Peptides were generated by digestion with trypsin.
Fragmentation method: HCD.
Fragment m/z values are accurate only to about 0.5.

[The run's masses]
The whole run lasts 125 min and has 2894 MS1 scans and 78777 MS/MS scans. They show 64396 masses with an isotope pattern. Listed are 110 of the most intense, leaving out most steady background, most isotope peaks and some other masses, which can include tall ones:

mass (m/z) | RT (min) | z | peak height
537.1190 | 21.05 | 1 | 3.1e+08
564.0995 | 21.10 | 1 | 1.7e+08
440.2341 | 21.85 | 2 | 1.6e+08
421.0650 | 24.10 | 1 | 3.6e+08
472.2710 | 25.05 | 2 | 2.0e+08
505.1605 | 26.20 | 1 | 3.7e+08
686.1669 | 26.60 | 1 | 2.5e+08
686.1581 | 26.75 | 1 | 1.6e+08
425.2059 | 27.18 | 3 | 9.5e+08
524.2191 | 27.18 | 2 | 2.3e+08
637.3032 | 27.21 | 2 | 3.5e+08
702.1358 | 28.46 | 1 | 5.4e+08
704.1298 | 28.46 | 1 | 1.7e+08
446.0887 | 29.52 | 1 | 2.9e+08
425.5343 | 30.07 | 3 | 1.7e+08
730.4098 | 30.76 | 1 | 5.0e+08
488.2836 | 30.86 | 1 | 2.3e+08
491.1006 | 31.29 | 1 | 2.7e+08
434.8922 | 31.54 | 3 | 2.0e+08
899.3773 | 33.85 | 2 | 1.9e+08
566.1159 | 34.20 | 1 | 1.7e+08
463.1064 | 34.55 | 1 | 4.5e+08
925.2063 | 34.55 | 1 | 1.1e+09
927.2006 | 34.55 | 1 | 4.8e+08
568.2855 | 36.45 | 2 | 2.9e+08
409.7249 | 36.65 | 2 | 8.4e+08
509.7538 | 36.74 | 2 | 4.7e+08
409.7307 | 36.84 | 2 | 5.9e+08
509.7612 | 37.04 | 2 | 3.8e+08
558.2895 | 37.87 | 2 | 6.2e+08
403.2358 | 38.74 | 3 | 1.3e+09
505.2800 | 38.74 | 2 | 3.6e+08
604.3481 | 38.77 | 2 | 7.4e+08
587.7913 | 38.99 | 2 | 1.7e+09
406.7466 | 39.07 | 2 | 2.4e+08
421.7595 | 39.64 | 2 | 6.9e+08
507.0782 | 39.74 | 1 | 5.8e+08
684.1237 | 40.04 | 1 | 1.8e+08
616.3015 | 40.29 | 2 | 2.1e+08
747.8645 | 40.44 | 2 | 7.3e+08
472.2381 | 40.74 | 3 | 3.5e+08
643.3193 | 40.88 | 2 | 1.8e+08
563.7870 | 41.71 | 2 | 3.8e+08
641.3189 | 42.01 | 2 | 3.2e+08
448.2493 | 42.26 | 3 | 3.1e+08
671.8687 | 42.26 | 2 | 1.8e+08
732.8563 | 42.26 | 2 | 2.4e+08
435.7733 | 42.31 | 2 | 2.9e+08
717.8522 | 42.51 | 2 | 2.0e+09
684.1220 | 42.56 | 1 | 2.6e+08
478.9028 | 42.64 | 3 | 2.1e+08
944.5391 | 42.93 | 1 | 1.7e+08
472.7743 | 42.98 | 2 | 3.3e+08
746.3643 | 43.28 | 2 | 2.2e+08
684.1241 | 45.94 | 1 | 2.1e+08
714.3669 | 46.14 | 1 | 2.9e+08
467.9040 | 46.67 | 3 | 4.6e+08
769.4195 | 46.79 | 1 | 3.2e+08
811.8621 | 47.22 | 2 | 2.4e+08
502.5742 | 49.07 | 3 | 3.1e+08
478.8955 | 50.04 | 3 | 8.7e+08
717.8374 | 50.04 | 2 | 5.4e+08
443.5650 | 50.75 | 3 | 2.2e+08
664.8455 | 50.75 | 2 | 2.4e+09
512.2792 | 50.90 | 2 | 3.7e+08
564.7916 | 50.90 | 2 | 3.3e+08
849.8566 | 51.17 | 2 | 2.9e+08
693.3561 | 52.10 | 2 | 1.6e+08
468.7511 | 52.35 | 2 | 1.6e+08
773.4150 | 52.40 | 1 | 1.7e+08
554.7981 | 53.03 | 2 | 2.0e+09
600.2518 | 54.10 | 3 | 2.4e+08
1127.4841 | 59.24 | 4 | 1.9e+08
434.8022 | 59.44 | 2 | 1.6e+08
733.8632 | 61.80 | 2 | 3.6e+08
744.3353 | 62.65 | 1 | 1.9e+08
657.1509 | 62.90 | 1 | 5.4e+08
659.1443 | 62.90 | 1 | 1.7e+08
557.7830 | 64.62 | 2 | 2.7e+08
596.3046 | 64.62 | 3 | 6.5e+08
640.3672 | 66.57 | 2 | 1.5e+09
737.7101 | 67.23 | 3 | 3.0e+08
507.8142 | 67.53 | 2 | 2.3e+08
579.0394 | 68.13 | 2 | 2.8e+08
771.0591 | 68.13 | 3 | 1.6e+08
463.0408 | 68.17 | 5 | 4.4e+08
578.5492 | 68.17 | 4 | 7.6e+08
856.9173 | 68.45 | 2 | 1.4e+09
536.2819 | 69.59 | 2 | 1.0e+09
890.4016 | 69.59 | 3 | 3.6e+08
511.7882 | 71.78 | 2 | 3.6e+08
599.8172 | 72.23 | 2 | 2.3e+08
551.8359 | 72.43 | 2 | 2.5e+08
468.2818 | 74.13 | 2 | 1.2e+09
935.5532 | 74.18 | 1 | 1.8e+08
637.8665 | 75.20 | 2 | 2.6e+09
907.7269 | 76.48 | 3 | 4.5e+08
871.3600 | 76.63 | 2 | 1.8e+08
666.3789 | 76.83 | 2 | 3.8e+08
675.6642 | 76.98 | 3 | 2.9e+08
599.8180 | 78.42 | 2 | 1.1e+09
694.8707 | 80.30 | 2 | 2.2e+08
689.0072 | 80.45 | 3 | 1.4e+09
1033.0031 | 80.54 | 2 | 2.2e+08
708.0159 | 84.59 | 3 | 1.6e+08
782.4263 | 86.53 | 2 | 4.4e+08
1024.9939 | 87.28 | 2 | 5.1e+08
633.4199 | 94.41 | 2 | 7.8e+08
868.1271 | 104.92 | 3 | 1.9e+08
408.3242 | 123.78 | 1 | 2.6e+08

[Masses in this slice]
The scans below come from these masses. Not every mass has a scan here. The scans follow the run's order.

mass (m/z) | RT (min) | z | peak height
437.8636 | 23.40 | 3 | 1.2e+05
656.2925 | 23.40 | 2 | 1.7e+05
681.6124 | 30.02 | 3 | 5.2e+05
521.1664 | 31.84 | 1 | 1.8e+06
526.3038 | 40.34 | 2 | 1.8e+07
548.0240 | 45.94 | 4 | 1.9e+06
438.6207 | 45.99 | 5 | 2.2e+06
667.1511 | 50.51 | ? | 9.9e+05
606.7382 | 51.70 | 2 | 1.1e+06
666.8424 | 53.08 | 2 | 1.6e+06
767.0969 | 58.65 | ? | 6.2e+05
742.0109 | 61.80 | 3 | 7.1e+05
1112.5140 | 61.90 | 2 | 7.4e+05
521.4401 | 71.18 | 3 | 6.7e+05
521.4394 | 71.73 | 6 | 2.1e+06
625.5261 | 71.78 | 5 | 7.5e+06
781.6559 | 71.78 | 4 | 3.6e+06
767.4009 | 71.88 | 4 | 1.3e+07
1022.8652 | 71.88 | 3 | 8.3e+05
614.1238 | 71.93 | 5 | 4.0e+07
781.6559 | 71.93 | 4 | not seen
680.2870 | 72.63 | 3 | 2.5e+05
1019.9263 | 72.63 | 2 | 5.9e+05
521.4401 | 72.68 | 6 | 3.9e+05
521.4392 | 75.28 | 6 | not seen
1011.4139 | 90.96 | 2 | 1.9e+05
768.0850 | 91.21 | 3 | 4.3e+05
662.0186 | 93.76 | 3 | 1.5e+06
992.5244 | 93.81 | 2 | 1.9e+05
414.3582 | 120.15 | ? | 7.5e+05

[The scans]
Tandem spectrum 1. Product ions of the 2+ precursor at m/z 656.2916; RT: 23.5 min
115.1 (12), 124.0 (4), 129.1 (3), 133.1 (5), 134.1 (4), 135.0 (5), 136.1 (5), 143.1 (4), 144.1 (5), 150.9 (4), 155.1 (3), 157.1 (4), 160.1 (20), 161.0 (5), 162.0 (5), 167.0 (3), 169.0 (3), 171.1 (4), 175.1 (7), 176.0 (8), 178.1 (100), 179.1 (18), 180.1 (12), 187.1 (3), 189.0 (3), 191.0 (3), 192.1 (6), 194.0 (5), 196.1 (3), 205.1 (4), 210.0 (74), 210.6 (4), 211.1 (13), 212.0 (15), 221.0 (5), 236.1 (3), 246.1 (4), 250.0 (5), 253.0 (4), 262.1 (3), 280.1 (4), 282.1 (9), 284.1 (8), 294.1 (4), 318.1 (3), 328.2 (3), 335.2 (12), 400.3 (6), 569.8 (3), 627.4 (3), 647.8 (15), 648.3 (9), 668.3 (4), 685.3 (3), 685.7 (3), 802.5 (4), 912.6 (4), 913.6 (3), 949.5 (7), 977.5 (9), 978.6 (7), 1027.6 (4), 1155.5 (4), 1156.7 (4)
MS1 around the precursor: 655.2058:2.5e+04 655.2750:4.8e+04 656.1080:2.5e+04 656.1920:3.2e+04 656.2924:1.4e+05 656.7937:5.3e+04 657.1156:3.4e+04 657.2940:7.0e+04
Assigned peaks:
- 175.1: y1
- 335.2: y2
- 627.4: y4
- 912.6: y7
- 1027.6: y8
- 1155.5: y9
- 400.3: b3
- 685.3: b6
- 977.5: b8
- 157.1: y1-H2O
- 318.1: y2-NH3
- 668.3: b6-NH3
- 129.1: a1
- 949.5: a8
- 136.1: imm Y
- 913.6: y7 13C
- 978.6: b8 13C
Candidate: RQDEGVYEC(+57.02)R 90%

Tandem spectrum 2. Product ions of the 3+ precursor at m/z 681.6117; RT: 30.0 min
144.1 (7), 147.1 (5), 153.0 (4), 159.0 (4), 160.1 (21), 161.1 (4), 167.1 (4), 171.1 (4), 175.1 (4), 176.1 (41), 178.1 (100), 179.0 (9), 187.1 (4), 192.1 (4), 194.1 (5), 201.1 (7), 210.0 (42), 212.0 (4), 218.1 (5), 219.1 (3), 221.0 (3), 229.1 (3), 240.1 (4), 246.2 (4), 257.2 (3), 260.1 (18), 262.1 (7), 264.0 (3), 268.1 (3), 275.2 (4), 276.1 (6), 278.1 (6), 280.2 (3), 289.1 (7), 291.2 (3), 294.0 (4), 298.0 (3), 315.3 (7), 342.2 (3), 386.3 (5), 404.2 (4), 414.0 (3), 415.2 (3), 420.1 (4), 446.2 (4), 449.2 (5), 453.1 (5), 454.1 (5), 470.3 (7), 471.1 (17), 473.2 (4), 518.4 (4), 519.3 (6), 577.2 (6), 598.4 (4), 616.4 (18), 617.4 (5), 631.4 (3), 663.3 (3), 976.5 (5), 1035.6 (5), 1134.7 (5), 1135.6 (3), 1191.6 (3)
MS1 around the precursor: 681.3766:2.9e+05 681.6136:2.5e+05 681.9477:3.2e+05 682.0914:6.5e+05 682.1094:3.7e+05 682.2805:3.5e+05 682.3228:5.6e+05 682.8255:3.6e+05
Assigned peaks:
- 147.1: y1
- 275.2: y2
- 404.2: y3
- 519.3: y4
- 260.1: y4²⁺
- 616.4: y5
- 1035.6: y8
- 518.4: y8²⁺
- 1134.7: y9
- 449.2: b3
- 577.2: b5
- 257.2: y2-H2O
- 386.3: y3-H2O
- 598.4: y5-H2O
- 617.4: y5 13C
- 1135.6: y9 13C
Candidate: C(+57.02)C(+57.02)QAGC(+57.02)ATVC(+57.02)QMPN(+0.98)EKK 90%

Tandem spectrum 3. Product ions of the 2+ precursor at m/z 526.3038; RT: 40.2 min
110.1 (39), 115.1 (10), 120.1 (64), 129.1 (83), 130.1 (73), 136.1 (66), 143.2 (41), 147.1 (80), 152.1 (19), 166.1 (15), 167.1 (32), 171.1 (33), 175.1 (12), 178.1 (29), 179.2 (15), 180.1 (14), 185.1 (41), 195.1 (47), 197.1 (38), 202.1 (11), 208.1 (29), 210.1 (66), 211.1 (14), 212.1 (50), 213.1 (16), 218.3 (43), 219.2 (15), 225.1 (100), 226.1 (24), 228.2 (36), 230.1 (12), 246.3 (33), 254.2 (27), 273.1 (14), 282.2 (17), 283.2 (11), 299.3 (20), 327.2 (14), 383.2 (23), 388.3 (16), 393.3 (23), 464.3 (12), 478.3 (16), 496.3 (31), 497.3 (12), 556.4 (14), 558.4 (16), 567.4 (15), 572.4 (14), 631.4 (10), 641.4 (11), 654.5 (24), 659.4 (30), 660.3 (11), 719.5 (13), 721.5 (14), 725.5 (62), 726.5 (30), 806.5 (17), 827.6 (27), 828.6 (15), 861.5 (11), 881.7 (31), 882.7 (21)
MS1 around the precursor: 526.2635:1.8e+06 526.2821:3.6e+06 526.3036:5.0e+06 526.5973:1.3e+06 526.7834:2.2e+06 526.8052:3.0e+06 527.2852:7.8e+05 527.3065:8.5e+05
Assigned peaks:
- 175.1: y1
- 383.2: y3
- 496.3: y4
- 567.4: y5
- 654.5: y6
- 725.5: y7
- 881.7: y9
- 171.1: b2
- 228.2: b3
- 327.2: b4
- 556.4: b7
- 478.3: y4-H2O
- 806.5: y8-H2O
- 210.1: b3-H2O
- 143.2: a2
- 299.3: a4
- 110.1: imm H
- 497.3: y4 13C
- 726.5: y7 13C
- 882.7: y9 13C
Candidate: VAGVASALAHR 99%

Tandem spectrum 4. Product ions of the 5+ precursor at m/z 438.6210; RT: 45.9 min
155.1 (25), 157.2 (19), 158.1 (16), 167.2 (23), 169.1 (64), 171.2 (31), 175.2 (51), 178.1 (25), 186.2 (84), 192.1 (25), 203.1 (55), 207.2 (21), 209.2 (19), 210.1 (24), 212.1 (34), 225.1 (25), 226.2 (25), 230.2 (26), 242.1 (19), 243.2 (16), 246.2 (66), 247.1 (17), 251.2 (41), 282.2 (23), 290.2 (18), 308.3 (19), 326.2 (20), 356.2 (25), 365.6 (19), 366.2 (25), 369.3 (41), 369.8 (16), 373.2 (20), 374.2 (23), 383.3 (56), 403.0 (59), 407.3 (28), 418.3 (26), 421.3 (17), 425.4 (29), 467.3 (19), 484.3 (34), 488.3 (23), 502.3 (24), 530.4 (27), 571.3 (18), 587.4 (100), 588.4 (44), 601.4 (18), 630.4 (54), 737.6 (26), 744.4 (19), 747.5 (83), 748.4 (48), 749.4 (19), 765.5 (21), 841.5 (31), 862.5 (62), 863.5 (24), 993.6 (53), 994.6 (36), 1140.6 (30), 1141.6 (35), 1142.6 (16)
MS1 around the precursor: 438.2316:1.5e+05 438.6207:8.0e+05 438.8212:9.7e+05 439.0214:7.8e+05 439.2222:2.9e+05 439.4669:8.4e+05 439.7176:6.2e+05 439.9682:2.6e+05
Assigned peaks:
- 175.2: y1
- 246.2: y2
- 383.3: y3
- 530.4: y4
- 587.4: y5
- 747.5: y6
- 374.2: y6²⁺
- 862.5: y7
- 993.6: y8
- 1140.6: y9
- 157.2: b2
- 421.3: b5-H2O
- 588.4: y5 13C
- 748.4: y6 13C
- 863.5: y7 13C
- 994.6: y8 13C
Candidate: VGKPGSNKPAIFMDC(+57.02)GFHAR 99%

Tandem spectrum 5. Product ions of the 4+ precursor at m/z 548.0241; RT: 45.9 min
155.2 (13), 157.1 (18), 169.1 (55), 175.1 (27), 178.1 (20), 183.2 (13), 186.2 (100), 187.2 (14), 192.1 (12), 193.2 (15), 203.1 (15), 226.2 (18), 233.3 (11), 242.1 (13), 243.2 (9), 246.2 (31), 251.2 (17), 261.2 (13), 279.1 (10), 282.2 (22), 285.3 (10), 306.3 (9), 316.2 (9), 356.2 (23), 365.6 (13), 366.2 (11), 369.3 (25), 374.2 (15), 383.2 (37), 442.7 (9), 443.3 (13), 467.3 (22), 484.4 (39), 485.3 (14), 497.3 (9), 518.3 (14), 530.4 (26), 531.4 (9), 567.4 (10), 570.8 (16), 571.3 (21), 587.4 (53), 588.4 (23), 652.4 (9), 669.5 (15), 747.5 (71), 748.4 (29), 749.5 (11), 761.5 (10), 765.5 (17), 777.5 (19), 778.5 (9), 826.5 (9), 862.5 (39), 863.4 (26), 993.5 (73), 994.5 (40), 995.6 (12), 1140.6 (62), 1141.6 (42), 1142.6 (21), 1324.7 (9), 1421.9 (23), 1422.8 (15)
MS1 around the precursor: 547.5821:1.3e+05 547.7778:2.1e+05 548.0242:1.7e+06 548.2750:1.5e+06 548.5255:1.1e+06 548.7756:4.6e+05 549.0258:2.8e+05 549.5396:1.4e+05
The same neutral mass as scan 4, in a different charge state and at about the same time. The peaks in common include that scan's y2, y3, y4, y5, y6, y7, y8 and y9.
Assigned peaks:
- 175.1: y1
- 246.2: y2
- 383.2: y3
- 530.4: y4
- 587.4: y5
- 747.5: y6
- 862.5: y7
- 993.5: y8
- 497.3: y8²⁺
- 1140.6: y9
- 1324.7: y11
- 1421.9: y12
- 157.1: b2
- 285.3: b3
- 192.1: b4²⁺ or y3²⁺
- 531.4: y4 13C
- 588.4: y5 13C
- 748.4: y6 13C
- 863.4: y7 13C
- 994.5: y8 13C
- 1141.6: y9 13C
- 1422.8: y12 13C
Candidate: VGKPGSNKPAIFMDC(+57.02)GFHAR 99%

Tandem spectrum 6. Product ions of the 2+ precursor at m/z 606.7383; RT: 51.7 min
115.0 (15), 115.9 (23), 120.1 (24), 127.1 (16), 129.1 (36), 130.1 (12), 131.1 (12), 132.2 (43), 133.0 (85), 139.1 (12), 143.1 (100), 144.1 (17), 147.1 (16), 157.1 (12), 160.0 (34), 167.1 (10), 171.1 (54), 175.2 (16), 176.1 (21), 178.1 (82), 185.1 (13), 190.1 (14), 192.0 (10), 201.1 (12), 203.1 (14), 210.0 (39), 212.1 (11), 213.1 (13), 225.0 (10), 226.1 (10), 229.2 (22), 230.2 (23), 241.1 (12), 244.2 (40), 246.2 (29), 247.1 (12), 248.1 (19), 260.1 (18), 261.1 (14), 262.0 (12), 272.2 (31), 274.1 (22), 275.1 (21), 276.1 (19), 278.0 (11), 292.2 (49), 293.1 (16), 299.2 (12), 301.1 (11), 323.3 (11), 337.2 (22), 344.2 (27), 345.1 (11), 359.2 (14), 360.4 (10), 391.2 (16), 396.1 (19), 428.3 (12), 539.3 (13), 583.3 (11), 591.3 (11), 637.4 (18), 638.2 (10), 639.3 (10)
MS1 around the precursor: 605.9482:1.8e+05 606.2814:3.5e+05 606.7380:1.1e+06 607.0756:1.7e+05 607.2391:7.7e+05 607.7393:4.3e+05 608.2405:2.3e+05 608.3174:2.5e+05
Assigned peaks:
- 132.2: y1
- 292.2: y2
- 539.3: y4
- 171.1: b2
- 274.1: y2-H2O
- 143.1: a2
Candidate: AVLDDC(+57.02)SC(+57.02)C(+57.02)L 60%

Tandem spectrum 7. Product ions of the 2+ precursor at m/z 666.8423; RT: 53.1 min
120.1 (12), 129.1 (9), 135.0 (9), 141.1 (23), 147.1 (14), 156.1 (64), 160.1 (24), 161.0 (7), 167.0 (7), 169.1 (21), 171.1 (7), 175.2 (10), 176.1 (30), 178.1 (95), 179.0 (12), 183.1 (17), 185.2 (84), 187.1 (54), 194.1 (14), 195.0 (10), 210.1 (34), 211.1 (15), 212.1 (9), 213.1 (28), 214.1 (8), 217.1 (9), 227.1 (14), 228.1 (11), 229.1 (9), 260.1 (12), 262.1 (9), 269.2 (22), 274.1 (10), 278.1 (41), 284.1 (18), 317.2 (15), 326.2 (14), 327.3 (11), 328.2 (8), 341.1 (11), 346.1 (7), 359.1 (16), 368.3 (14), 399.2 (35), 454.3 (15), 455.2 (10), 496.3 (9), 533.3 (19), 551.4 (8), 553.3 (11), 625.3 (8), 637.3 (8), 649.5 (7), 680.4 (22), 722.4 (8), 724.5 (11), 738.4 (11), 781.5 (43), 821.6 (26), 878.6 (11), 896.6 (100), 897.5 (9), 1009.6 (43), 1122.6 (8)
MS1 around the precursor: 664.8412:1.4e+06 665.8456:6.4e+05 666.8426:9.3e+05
Assigned peaks:
- 156.1: y1
- 269.2: y2
- 368.3: y3
- 496.3: y4
- 724.5: y6
- 821.6: y7
- 1122.6: y10
- 738.4: b7
- 183.1: a2
Candidate: LPADDPEVQVLH 90%

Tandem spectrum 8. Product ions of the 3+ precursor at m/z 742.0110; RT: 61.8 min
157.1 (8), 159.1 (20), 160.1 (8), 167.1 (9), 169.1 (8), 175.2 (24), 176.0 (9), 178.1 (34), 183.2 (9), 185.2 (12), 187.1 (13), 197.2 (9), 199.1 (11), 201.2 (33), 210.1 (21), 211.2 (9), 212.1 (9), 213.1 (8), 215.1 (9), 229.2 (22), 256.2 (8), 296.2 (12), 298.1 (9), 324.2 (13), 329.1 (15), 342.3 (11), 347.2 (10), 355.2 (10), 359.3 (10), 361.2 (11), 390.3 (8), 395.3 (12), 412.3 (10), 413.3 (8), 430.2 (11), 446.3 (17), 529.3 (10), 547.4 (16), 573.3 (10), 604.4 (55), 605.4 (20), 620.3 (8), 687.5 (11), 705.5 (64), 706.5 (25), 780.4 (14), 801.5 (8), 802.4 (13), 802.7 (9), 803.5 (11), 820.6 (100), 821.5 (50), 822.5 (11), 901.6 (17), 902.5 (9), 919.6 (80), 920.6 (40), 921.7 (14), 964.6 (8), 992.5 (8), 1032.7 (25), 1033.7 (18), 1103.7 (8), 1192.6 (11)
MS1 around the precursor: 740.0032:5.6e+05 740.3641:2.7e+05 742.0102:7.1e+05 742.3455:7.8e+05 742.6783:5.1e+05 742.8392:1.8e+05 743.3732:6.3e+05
Assigned peaks:
- 175.2: y1
- 359.3: y3
- 446.3: y4
- 547.4: y5
- 604.4: y6
- 705.5: y7
- 820.6: y8
- 919.6: y9
- 1032.7: y10
- 1103.7: y11
- 229.2: b2
- 342.3: b3
- 413.3: b4
- 573.3: b5
- 992.5: b9
- 1192.6: b11
- 157.1: y1-H2O
- 687.5: y7-H2O
- 901.6: y9-H2O
- 324.2: b3-H2O
- 395.3: b4-H2O
- 201.2: a2
- 964.6: a9
- 605.4: y6 13C
- 706.5: y7 13C
- 821.5: y8 13C
- 920.6: y9 13C
- 1033.7: y10 13C
Candidate: EVIAC(+57.02)SDGC(+57.02)EAIVDTGTSAIR 99%

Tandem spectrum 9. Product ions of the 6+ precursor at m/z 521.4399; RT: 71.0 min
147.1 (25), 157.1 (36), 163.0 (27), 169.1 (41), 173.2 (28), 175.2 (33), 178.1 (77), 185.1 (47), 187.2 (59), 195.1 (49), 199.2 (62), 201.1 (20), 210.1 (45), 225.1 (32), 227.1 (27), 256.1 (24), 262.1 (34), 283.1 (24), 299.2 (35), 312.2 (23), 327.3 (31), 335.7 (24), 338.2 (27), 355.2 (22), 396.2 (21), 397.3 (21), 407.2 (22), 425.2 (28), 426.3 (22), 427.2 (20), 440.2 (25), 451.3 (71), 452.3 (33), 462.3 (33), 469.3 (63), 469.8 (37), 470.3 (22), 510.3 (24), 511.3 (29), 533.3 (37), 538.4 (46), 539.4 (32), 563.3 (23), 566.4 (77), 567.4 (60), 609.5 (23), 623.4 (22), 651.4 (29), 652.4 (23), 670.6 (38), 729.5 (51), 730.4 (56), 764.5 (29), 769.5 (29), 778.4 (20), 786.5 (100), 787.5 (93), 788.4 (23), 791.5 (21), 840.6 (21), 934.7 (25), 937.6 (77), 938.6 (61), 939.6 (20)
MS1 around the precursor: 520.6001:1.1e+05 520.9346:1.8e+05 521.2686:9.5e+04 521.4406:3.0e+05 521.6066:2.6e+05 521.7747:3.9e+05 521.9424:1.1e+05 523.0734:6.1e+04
Assigned peaks:
- 147.1: y1
- 262.1: y2
- 462.3: y4
- 533.3: y5
- 670.6: y6
- 335.7: y6²⁺
- 769.5: y7
- 840.6: y8
- 937.6: y9
- 227.1: b2
- 451.3: b4
- 538.4: b5
- 651.4: b6
- 764.5: b7
- 199.2: a2
- 510.3: a5
- 623.4: a6
Candidate: LLSHSLLVTLAC(+57.02)H(+57.02)HPSDFTPAVHASLDK 30%; else LLSHSLLVTLAC(+57.02)HH(+57.02)PSDFTPAVHASLDK 30%; else LLSHSLLVTLAC(+57.02)HHPSD(+57.02)FTPAVHASLDK 5%
Positional isomers that this scan does not fully resolve.

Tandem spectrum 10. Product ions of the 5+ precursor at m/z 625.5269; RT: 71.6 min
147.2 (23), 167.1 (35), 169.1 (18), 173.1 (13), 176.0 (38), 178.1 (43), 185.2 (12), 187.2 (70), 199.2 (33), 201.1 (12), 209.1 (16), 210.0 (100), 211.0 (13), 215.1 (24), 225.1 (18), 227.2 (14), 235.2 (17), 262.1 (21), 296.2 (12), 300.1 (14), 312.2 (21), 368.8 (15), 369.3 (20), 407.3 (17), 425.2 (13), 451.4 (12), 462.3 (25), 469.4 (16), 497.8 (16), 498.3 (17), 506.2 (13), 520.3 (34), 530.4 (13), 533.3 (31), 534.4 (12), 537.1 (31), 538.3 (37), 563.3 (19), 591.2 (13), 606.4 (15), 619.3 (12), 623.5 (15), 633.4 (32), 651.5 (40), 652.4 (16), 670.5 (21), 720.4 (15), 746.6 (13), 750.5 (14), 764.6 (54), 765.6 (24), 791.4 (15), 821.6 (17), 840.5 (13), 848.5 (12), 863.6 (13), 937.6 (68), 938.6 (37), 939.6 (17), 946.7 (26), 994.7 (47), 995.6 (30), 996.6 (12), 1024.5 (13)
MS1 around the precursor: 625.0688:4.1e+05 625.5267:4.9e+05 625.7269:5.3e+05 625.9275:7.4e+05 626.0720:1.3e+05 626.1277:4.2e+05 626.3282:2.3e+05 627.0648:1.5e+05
Assigned peaks: no ion series assigned
Candidate: none found

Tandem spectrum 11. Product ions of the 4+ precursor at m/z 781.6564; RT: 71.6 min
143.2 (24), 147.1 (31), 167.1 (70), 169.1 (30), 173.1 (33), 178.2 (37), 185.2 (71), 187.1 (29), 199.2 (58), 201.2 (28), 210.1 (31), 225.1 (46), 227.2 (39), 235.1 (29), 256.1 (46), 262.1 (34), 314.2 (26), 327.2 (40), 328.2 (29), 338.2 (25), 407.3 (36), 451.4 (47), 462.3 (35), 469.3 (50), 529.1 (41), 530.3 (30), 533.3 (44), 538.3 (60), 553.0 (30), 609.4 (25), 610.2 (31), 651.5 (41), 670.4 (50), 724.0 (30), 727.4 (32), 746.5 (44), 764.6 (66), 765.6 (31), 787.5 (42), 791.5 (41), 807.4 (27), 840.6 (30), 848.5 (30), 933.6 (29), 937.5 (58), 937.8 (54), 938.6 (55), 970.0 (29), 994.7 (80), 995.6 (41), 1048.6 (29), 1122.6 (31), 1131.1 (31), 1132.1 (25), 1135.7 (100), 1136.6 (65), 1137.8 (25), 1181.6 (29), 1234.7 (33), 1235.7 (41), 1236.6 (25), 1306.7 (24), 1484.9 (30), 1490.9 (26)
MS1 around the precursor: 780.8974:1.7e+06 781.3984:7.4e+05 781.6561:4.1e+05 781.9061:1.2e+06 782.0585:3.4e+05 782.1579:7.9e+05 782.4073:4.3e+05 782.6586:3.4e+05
Assigned peaks:
- 147.1: y1
- 262.1: y2
- 462.3: y4
- 533.3: y5
- 670.4: y6
- 840.6: y8
- 937.5: y9
- 1131.1: y20²⁺
- 787.5: y21³⁺
- 227.2: b2
- 314.2: b3
- 451.4: b4
- 538.3: b5
- 651.5: b6
- 764.6: b7
- 970.0: b17²⁺
- 746.5: b7-H2O
- 724.0: b19-H2O³⁺
- 199.2: a2
- 1484.9: y14 or b13-H2O
- 765.6: b7 13C
Candidate: LLSHSLLVTLAC(+57.02)H(+57.02)HPSDFTPAVHASLDK 35%; else LLSHSLLVTLAC(+57.02)HH(+57.02)PSDFTPAVHASLDK 35%
Positional isomers that this scan does not fully resolve.

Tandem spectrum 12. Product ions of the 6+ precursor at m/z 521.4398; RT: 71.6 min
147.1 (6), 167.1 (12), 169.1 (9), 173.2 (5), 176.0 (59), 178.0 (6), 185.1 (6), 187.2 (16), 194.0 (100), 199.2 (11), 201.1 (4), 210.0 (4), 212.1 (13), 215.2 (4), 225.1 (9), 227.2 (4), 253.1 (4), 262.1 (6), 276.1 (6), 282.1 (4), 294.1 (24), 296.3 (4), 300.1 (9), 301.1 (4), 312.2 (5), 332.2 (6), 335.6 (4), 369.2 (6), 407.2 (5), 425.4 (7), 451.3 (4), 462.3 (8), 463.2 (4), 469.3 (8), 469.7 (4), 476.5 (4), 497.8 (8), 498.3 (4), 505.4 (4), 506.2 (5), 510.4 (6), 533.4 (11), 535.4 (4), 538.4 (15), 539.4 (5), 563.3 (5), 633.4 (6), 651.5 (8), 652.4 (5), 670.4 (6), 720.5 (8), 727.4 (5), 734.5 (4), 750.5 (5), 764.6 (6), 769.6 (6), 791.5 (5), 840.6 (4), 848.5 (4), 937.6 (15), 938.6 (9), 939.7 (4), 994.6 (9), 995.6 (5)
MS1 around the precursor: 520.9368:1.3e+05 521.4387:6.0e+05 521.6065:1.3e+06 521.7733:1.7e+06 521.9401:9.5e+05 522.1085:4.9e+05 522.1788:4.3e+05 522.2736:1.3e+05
Assigned peaks:
- 147.1: y1
- 262.1: y2
- 462.3: y4
- 533.4: y5
- 670.4: y6
- 769.6: y7
- 840.6: y8
- 937.6: y9
- 227.2: b2
- 451.3: b4
- 538.4: b5
- 651.5: b6
- 764.6: b7
- 296.3: b3-H2O
- 199.2: a2
- 938.6: y9 13C
Candidate: LLSHSLLVTLAC(+57.02)H(+57.02)HPSDFTPAVHASLDK 30%; else LLSHSLLVTLAC(+57.02)HH(+57.02)PSDFTPAVHASLDK 30%; else LLSHSLLVTLAC(+57.02)HHPSD(+57.02)FTPAVHASLDK 10%
Positional isomers that this scan does not fully resolve.

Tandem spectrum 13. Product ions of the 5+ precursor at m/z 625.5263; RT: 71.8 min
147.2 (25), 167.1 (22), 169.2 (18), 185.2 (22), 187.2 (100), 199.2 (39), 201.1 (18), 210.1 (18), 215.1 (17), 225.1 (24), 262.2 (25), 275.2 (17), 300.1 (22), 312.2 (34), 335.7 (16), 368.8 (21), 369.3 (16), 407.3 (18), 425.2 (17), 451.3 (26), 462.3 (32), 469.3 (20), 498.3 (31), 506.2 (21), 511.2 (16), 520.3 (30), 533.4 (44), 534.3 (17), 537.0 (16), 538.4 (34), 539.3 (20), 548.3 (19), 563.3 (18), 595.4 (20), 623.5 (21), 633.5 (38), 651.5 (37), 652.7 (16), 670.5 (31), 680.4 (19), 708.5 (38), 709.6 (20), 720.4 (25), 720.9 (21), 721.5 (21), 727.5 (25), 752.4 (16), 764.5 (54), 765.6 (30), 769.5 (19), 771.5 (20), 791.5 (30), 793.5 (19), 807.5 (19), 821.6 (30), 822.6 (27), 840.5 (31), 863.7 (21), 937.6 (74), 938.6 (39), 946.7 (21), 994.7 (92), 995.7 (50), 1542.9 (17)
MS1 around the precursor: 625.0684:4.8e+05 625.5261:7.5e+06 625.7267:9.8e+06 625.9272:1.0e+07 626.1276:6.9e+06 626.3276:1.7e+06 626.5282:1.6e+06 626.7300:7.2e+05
Assigned peaks: no ion series assigned
Candidate: no peptide assigned

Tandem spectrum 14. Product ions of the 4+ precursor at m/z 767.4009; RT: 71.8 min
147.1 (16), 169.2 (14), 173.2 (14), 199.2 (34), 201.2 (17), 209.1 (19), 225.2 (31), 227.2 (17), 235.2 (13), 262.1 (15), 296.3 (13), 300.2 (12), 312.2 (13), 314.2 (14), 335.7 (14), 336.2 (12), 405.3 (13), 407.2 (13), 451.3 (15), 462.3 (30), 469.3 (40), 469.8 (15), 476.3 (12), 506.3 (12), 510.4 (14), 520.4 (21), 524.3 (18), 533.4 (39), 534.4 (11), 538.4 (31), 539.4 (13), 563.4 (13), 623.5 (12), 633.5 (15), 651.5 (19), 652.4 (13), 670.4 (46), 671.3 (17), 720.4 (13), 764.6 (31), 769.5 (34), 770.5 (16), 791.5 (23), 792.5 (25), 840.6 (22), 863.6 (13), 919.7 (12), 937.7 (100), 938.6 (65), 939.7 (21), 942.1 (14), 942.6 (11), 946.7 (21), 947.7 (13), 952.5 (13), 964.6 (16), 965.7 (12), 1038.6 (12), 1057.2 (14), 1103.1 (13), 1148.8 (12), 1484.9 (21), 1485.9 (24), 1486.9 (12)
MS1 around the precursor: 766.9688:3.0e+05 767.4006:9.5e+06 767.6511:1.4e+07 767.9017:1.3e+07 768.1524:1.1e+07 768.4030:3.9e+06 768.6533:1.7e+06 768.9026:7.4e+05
Assigned peaks:
- 147.1: y1
- 262.1: y2
- 462.3: y4
- 533.4: y5
- 670.4: y6
- 769.5: y7
- 937.7: y9
- 469.3: y9²⁺
- 1038.6: y10
- 1484.9: y14
- 227.2: b2
- 314.2: b3
- 451.3: b4
- 538.4: b5
- 651.5: b6
- 764.6: b7
- 863.6: b8
- 964.6: b9
- 1148.8: b11
- 919.7: y9-H2O
- 296.3: b3-H2O
- 520.4: b5-H2O
- 633.5: b6-H2O
- 946.7: b9-H2O
- 199.2: a2
- 510.4: a5
- 623.5: a6
- 840.6: y8 or b15²⁺
- 534.4: y5 13C
- 671.3: y6 13C
- 770.5: y7 13C
- 938.6: y9 13C
- 947.7: b9-H2O 13C
- 965.7: b9 13C
Candidate: LLSHSLLVTLAC(+57.02)HHPSDFTPAVHASLDK 99%

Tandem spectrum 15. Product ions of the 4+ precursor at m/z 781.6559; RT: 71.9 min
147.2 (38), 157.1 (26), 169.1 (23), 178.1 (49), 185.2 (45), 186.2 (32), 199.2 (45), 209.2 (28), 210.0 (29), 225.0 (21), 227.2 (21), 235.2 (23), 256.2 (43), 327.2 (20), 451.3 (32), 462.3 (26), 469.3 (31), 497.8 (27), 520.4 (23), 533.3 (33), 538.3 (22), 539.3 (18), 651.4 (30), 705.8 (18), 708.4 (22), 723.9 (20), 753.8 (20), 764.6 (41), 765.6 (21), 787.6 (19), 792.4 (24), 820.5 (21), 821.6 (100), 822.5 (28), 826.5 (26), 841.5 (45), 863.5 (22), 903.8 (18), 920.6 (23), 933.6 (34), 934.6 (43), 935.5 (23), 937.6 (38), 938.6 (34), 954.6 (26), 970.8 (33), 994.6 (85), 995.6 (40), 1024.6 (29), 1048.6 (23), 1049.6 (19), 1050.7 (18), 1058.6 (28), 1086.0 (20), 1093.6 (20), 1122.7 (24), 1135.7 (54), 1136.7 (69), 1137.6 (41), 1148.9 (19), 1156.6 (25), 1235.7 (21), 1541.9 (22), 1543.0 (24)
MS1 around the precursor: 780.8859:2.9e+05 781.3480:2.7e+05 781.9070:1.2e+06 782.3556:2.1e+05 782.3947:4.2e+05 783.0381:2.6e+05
Against scan 14, this peptide measures about 57.02 Da heavier. Shared peaks include scan 14's b5, b6, b7, b8, b11, y1, y4 and y5. Shifted by that mass, divided by the ion's charge: that scan's y7 to 826.5, y9 to 994.6, y9²⁺ to 497.8, y14 to 1541.9.
Assigned peaks:
- 147.2: y1
- 462.3: y4
- 533.3: y5
- 826.5: y7
- 994.6: y9
- 497.8: y9²⁺
- 1541.9: y14
- 787.6: y21³⁺
- 937.6: y25³⁺
- 227.2: b2
- 451.3: b4
- 538.3: b5
- 651.4: b6
- 764.6: b7
- 863.5: b8
- 1148.9: b11
- 792.4: b14²⁺
- 209.2: b2-H2O
- 520.4: b5-H2O
- 199.2: a2
- 765.6: b7 13C
- 995.6: y9 13C
- 1543.0: y14 13C
Candidate: LLSHSLLVTLAC(+57.02)HHPSDFTPAVH(+57.02)ASLDK 50%; else LLSHSLLVTLAC(+57.02)H(+57.02)HPSDFTPAVHASLDK 10%; else LLSHSLLVTLAC(+57.02)HH(+57.02)PSDFTPAVHASLDK 10%
Positional isomers that this scan does not fully resolve.

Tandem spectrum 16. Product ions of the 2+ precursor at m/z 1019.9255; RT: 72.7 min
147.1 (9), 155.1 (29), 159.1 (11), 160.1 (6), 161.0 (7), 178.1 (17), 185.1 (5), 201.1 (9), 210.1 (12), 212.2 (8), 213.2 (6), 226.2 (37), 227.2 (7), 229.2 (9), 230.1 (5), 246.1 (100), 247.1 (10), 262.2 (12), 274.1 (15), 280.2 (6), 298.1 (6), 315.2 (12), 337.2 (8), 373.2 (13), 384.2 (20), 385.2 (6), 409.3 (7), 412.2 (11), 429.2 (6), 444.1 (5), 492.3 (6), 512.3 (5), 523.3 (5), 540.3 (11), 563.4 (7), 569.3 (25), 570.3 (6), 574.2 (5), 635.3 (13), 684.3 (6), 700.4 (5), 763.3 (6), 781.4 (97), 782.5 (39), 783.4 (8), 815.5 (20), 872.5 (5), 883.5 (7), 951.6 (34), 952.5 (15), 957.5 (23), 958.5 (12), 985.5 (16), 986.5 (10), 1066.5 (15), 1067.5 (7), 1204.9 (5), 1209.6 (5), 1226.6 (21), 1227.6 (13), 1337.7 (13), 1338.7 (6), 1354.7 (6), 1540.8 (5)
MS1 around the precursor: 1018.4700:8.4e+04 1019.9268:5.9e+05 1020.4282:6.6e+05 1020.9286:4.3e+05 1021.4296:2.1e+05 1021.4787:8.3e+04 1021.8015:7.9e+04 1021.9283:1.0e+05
Assigned peaks:
- 147.1: y1
- 262.2: y2
- 409.3: y3
- 569.3: y4
- 684.3: y5
- 781.4: y6
- 951.6: y8
- 1066.5: y9
- 1226.6: y10
- 1354.7: y11
- 1540.8: y12
- 883.5: y15²⁺
- 274.1: b2
- 763.3: y6-H2O
- 1209.6: y10-NH3
- 1337.7: b12-H2O
- 246.1: a2
- 159.1: imm W
- 570.3: y4 13C
- 782.5: y6 13C
- 952.5: y8 13C
- 1067.5: y9 13C
- 1227.6: y10 13C
Candidate: C(+57.02)IPGAWQC(+57.02)DGLPDC(+57.02)FDK 99%

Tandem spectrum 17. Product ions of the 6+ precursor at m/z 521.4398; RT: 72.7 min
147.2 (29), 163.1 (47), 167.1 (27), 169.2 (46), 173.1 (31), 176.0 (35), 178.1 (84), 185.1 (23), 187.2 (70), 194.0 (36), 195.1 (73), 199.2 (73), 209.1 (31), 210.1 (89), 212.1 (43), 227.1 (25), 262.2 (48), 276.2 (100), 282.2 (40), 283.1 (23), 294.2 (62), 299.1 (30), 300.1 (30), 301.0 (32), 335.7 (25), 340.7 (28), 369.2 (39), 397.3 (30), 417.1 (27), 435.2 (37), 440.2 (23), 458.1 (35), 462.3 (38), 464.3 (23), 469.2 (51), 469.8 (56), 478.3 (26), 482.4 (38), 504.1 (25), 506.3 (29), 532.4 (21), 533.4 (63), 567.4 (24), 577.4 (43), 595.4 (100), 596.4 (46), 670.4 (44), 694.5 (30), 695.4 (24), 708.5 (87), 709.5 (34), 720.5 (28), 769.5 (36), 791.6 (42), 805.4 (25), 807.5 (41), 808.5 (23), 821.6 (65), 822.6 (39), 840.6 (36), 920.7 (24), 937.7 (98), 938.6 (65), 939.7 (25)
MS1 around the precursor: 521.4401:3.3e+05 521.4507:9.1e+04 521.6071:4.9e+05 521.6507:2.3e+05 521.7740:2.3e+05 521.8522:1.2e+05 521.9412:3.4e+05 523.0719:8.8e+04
Compared with scan 14, this peptide measures about 57.02 Da heavier. Shared peaks include that scan's y1, y2, y4, y5, y6, y7 and y9. Moved by the same mass: scan 14's b5 to 595.4, b6 to 708.5, b7 to 821.6, b8 to 920.7.
Assigned peaks:
- 147.2: y1
- 262.2: y2
- 462.3: y4
- 533.4: y5
- 670.4: y6
- 335.7: y6²⁺
- 769.5: y7
- 840.6: y8
- 937.7: y9
- 595.4: b5
- 708.5: b6
- 821.6: b7
- 920.7: b8
- 577.4: b5-H2O
- 567.4: a5
- 596.4: b5 13C
- 709.5: b6 13C
- 822.6: b7 13C
- 938.6: y9 13C
Candidate: (+57.02)-LLSHSLLVTLAC(+57.02)HHPSDFTPAVHASLDK 70%

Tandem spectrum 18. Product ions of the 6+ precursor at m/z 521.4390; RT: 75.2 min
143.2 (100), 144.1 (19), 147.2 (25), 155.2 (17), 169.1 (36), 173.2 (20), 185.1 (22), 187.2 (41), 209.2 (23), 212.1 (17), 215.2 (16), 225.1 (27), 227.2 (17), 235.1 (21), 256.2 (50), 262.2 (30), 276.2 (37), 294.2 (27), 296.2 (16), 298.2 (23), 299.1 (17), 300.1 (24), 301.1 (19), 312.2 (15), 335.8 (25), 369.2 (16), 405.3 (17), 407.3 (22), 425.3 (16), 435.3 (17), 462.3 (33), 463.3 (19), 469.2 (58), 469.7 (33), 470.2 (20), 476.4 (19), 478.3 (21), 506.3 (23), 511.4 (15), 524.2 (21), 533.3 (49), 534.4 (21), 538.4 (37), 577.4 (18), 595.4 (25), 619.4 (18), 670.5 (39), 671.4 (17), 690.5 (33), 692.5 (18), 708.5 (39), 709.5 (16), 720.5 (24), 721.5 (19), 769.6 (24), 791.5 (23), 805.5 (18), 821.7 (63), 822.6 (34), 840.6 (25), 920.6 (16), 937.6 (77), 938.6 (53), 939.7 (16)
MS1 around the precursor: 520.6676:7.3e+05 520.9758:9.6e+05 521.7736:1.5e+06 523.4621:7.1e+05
Compared with scan 14, this peptide measures about 57.02 Da heavier. The peaks in common include scan 14's y1, y2, y4, y5, y6, y7 and y9. Shifted by that mass: that scan's b5 to 595.4, b6 to 708.5, b7 to 821.7, b8 to 920.6.
Assigned peaks:
- 147.2: y1
- 262.2: y2
- 462.3: y4
- 533.3: y5
- 670.5: y6
- 335.8: y6²⁺
- 769.6: y7
- 840.6: y8
- 937.6: y9
- 595.4: b5
- 708.5: b6
- 821.7: b7
- 920.6: b8
- 511.4: b9²⁺
- 577.4: b5-H2O
- 690.5: b6-H2O
- 143.2: a1
- 256.2: a2
- 534.4: y5 13C
- 671.4: y6 13C
- 709.5: b6 13C
- 822.6: b7 13C
- 938.6: y9 13C
Candidate: (+57.02)-LLSHSLLVTLAC(+57.02)HHPSDFTPAVHASLDK 65%; else LLSH(+57.02)SLLVTLAC(+57.02)HHPSDFTPAVHASLDK 10%
Positional isomers that this scan does not fully resolve.

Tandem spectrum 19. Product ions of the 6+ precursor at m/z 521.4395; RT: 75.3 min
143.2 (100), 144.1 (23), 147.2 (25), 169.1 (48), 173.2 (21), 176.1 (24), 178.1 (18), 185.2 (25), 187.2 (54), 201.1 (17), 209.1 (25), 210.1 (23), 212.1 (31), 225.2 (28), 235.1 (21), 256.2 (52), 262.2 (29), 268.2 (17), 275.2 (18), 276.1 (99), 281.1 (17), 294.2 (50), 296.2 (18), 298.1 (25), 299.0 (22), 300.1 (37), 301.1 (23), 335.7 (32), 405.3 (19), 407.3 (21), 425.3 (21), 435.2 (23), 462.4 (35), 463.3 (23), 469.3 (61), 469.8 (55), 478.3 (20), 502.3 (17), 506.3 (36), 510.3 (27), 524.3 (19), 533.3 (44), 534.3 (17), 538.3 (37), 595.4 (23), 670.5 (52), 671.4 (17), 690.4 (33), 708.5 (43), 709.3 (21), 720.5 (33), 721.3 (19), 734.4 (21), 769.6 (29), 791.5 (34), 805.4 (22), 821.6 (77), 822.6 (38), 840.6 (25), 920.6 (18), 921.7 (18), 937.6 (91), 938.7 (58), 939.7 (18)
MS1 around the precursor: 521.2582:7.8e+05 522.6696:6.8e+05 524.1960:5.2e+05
Assigned peaks:
- 147.2: y1
- 262.2: y2
- 462.4: y4
- 533.3: y5
- 670.5: y6
- 335.7: y6²⁺
- 769.6: y7
- 840.6: y8
- 937.6: y9
- 469.3: y9²⁺
- 595.4: b5
- 708.5: b6
- 821.6: b7
- 143.2: a1
- 256.2: a2
- 920.6: b8 or y9-NH3
- 534.3: y5 13C
- 671.4: y6 13C
- 709.3: b6 13C
- 822.6: b7 13C
- 938.7: y9 13C
Candidate: (+57.02)-LLSHSLLVTLAC(+57.02)HHPSDFTPAVHASLDK 35%

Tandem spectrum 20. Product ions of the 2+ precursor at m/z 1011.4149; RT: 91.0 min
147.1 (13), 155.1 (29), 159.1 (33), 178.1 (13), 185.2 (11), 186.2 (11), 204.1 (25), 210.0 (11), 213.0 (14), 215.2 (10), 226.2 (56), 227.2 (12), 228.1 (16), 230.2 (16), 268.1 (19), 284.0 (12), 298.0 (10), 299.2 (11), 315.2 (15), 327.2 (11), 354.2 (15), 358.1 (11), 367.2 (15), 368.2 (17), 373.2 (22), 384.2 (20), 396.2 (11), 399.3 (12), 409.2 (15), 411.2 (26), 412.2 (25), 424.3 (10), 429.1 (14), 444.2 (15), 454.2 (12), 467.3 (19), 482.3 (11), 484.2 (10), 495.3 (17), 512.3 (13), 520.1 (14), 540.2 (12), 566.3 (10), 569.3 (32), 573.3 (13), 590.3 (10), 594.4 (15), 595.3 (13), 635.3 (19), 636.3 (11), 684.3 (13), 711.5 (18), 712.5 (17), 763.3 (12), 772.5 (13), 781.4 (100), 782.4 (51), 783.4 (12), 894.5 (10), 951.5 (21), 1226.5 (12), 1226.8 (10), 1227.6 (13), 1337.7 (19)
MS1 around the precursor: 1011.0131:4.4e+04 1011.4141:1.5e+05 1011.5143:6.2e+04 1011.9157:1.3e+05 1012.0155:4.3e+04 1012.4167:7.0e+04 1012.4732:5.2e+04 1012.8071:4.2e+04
Against scan 16, the neutral mass is about 17.02 Da lighter. Shared peaks include that scan's y1, y3, y4, y5, y6, y8 and y10.
Assigned peaks:
- 147.1: y1
- 409.2: y3
- 569.3: y4
- 684.3: y5
- 781.4: y6
- 894.5: y7
- 951.5: y8
- 1226.5: y10
- 354.2: b3
- 411.2: b4
- 482.3: b5
- 763.3: y6-H2O
- 454.2: a5
- 159.1: imm W
- 782.4: y6 13C
Candidate: C(+39.99)IPGAWQC(+57.02)DGLPDC(+57.02)FDK 70%

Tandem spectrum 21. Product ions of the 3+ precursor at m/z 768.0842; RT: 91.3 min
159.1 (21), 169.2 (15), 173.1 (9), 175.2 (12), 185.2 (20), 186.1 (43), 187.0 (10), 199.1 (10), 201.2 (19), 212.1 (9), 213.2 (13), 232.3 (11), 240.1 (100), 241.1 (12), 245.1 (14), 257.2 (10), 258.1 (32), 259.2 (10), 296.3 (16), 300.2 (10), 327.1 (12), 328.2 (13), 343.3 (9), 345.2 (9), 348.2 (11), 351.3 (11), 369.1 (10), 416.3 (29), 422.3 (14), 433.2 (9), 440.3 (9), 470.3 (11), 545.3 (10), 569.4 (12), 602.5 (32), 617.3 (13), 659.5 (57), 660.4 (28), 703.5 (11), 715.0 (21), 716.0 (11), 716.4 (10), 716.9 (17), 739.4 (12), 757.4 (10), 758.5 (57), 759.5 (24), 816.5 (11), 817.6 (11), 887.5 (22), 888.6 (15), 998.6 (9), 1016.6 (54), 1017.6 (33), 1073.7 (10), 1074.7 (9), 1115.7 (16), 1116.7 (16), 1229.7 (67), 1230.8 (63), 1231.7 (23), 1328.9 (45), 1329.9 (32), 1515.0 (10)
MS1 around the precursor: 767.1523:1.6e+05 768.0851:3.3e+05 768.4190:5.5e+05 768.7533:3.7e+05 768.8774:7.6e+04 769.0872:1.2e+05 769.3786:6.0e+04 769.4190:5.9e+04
Assigned peaks:
- 175.2: y1
- 232.3: y2
- 416.3: y4
- 545.3: y5
- 602.5: y6
- 659.5: y7
- 758.5: y8
- 887.5: y9
- 1016.6: y10
- 1115.7: y11
- 1229.7: y12
- 1328.9: y13
- 757.4: y14²⁺
- 159.1: b2
- 258.1: b3
- 1073.7: b10
- 998.6: y10-H2O
- 660.4: y7 13C
- 759.5: y8 13C
- 888.6: y9 13C
- 1017.6: y10 13C
- 1230.8: y12 13C
- 1329.9: y13 13C
Candidate: ASVISLFAK(+57.02)VNVEEVGGEALGR 35%; else ASVLSLFAK(+57.02)VNVEEVGGEALGR 35%
I/L variants: identical fragment masses.

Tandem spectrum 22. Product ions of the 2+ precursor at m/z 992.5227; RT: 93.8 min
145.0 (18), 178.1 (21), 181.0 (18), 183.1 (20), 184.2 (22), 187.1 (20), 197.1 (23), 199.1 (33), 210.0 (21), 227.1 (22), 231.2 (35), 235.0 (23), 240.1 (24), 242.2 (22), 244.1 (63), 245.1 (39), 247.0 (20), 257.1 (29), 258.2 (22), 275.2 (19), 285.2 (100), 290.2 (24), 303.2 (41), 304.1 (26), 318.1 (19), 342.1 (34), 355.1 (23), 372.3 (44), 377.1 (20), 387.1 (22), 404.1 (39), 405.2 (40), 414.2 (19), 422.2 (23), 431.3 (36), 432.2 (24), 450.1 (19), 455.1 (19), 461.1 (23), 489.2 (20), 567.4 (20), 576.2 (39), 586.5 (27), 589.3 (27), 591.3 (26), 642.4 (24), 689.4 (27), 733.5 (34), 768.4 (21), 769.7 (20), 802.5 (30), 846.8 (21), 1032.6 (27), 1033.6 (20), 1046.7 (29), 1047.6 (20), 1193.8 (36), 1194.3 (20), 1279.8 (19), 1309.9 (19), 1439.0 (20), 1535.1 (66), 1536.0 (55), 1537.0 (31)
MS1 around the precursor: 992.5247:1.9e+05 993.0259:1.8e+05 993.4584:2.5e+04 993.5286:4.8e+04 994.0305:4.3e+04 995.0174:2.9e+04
Assigned peaks:
- 244.1: y2
- 372.3: y3
- 586.5: y5
- 733.5: y6
- 1046.7: y9
- 1193.8: y10
- 1535.1: y13
- 145.0: b2
- 303.2: b4
- 450.1: b5
- 227.1: y2-NH3
- 184.2: b3-H2O
- 285.2: b4-H2O
- 275.2: a4
- 422.2: a5
- 1047.6: y9 13C
- 1536.0: y13 13C
Candidate: SGGTFPEDFSILFTIKPK 99%

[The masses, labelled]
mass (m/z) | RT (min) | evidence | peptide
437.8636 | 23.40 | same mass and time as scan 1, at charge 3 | RQDEGVYEC(+57.02)R
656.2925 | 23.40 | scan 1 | RQDEGVYEC(+57.02)R
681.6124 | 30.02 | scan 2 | C(+57.02)C(+57.02)QAGC(+57.02)ATVC(+57.02)QMPN(+0.98)EKK
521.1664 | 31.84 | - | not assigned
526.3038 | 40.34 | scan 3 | VAGVASALAHR
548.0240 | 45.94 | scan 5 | VGKPGSNKPAIFMDC(+57.02)GFHAR
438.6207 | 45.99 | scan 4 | VGKPGSNKPAIFMDC(+57.02)GFHAR
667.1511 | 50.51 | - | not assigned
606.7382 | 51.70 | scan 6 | AVLDDC(+57.02)SC(+57.02)C(+57.02)L (uncertain)
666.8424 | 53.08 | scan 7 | LPADDPEVQVLH
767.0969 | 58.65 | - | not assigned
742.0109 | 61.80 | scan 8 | EVIAC(+57.02)SDGC(+57.02)EAIVDTGTSAIR
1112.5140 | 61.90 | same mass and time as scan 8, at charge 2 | EVIAC(+57.02)SDGC(+57.02)EAIVDTGTSAIR
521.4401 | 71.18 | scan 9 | LLSHSLLVTLAC(+57.02)H(+57.02)HPSDFTPAVHASLDK (only a guess)
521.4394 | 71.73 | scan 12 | LLSHSLLVTLAC(+57.02)H(+57.02)HPSDFTPAVHASLDK (only a guess)
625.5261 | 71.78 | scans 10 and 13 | not assigned
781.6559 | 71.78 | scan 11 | LLSHSLLVTLAC(+57.02)H(+57.02)HPSDFTPAVHASLDK (only a guess)
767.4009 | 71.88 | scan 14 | LLSHSLLVTLAC(+57.02)HHPSDFTPAVHASLDK
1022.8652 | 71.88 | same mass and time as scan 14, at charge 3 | LLSHSLLVTLAC(+57.02)HHPSDFTPAVHASLDK
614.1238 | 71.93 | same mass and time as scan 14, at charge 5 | LLSHSLLVTLAC(+57.02)HHPSDFTPAVHASLDK
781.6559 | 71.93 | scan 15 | LLSHSLLVTLAC(+57.02)HHPSDFTPAVH(+57.02)ASLDK (uncertain)
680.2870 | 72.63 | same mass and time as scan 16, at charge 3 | C(+57.02)IPGAWQC(+57.02)DGLPDC(+57.02)FDK
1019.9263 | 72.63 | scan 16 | C(+57.02)IPGAWQC(+57.02)DGLPDC(+57.02)FDK
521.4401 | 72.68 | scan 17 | (+57.02)-LLSHSLLVTLAC(+57.02)HHPSDFTPAVHASLDK (uncertain)
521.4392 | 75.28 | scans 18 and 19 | (+57.02)-LLSHSLLVTLAC(+57.02)HHPSDFTPAVHASLDK (uncertain)
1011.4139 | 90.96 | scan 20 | C(+39.99)IPGAWQC(+57.02)DGLPDC(+57.02)FDK (uncertain)
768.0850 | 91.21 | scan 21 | ASVISLFAK(+57.02)VNVEEVGGEALGR (only a guess)
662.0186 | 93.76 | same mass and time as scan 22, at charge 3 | SGGTFPEDFSILFTIKPK
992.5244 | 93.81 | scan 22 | SGGTFPEDFSILFTIKPK
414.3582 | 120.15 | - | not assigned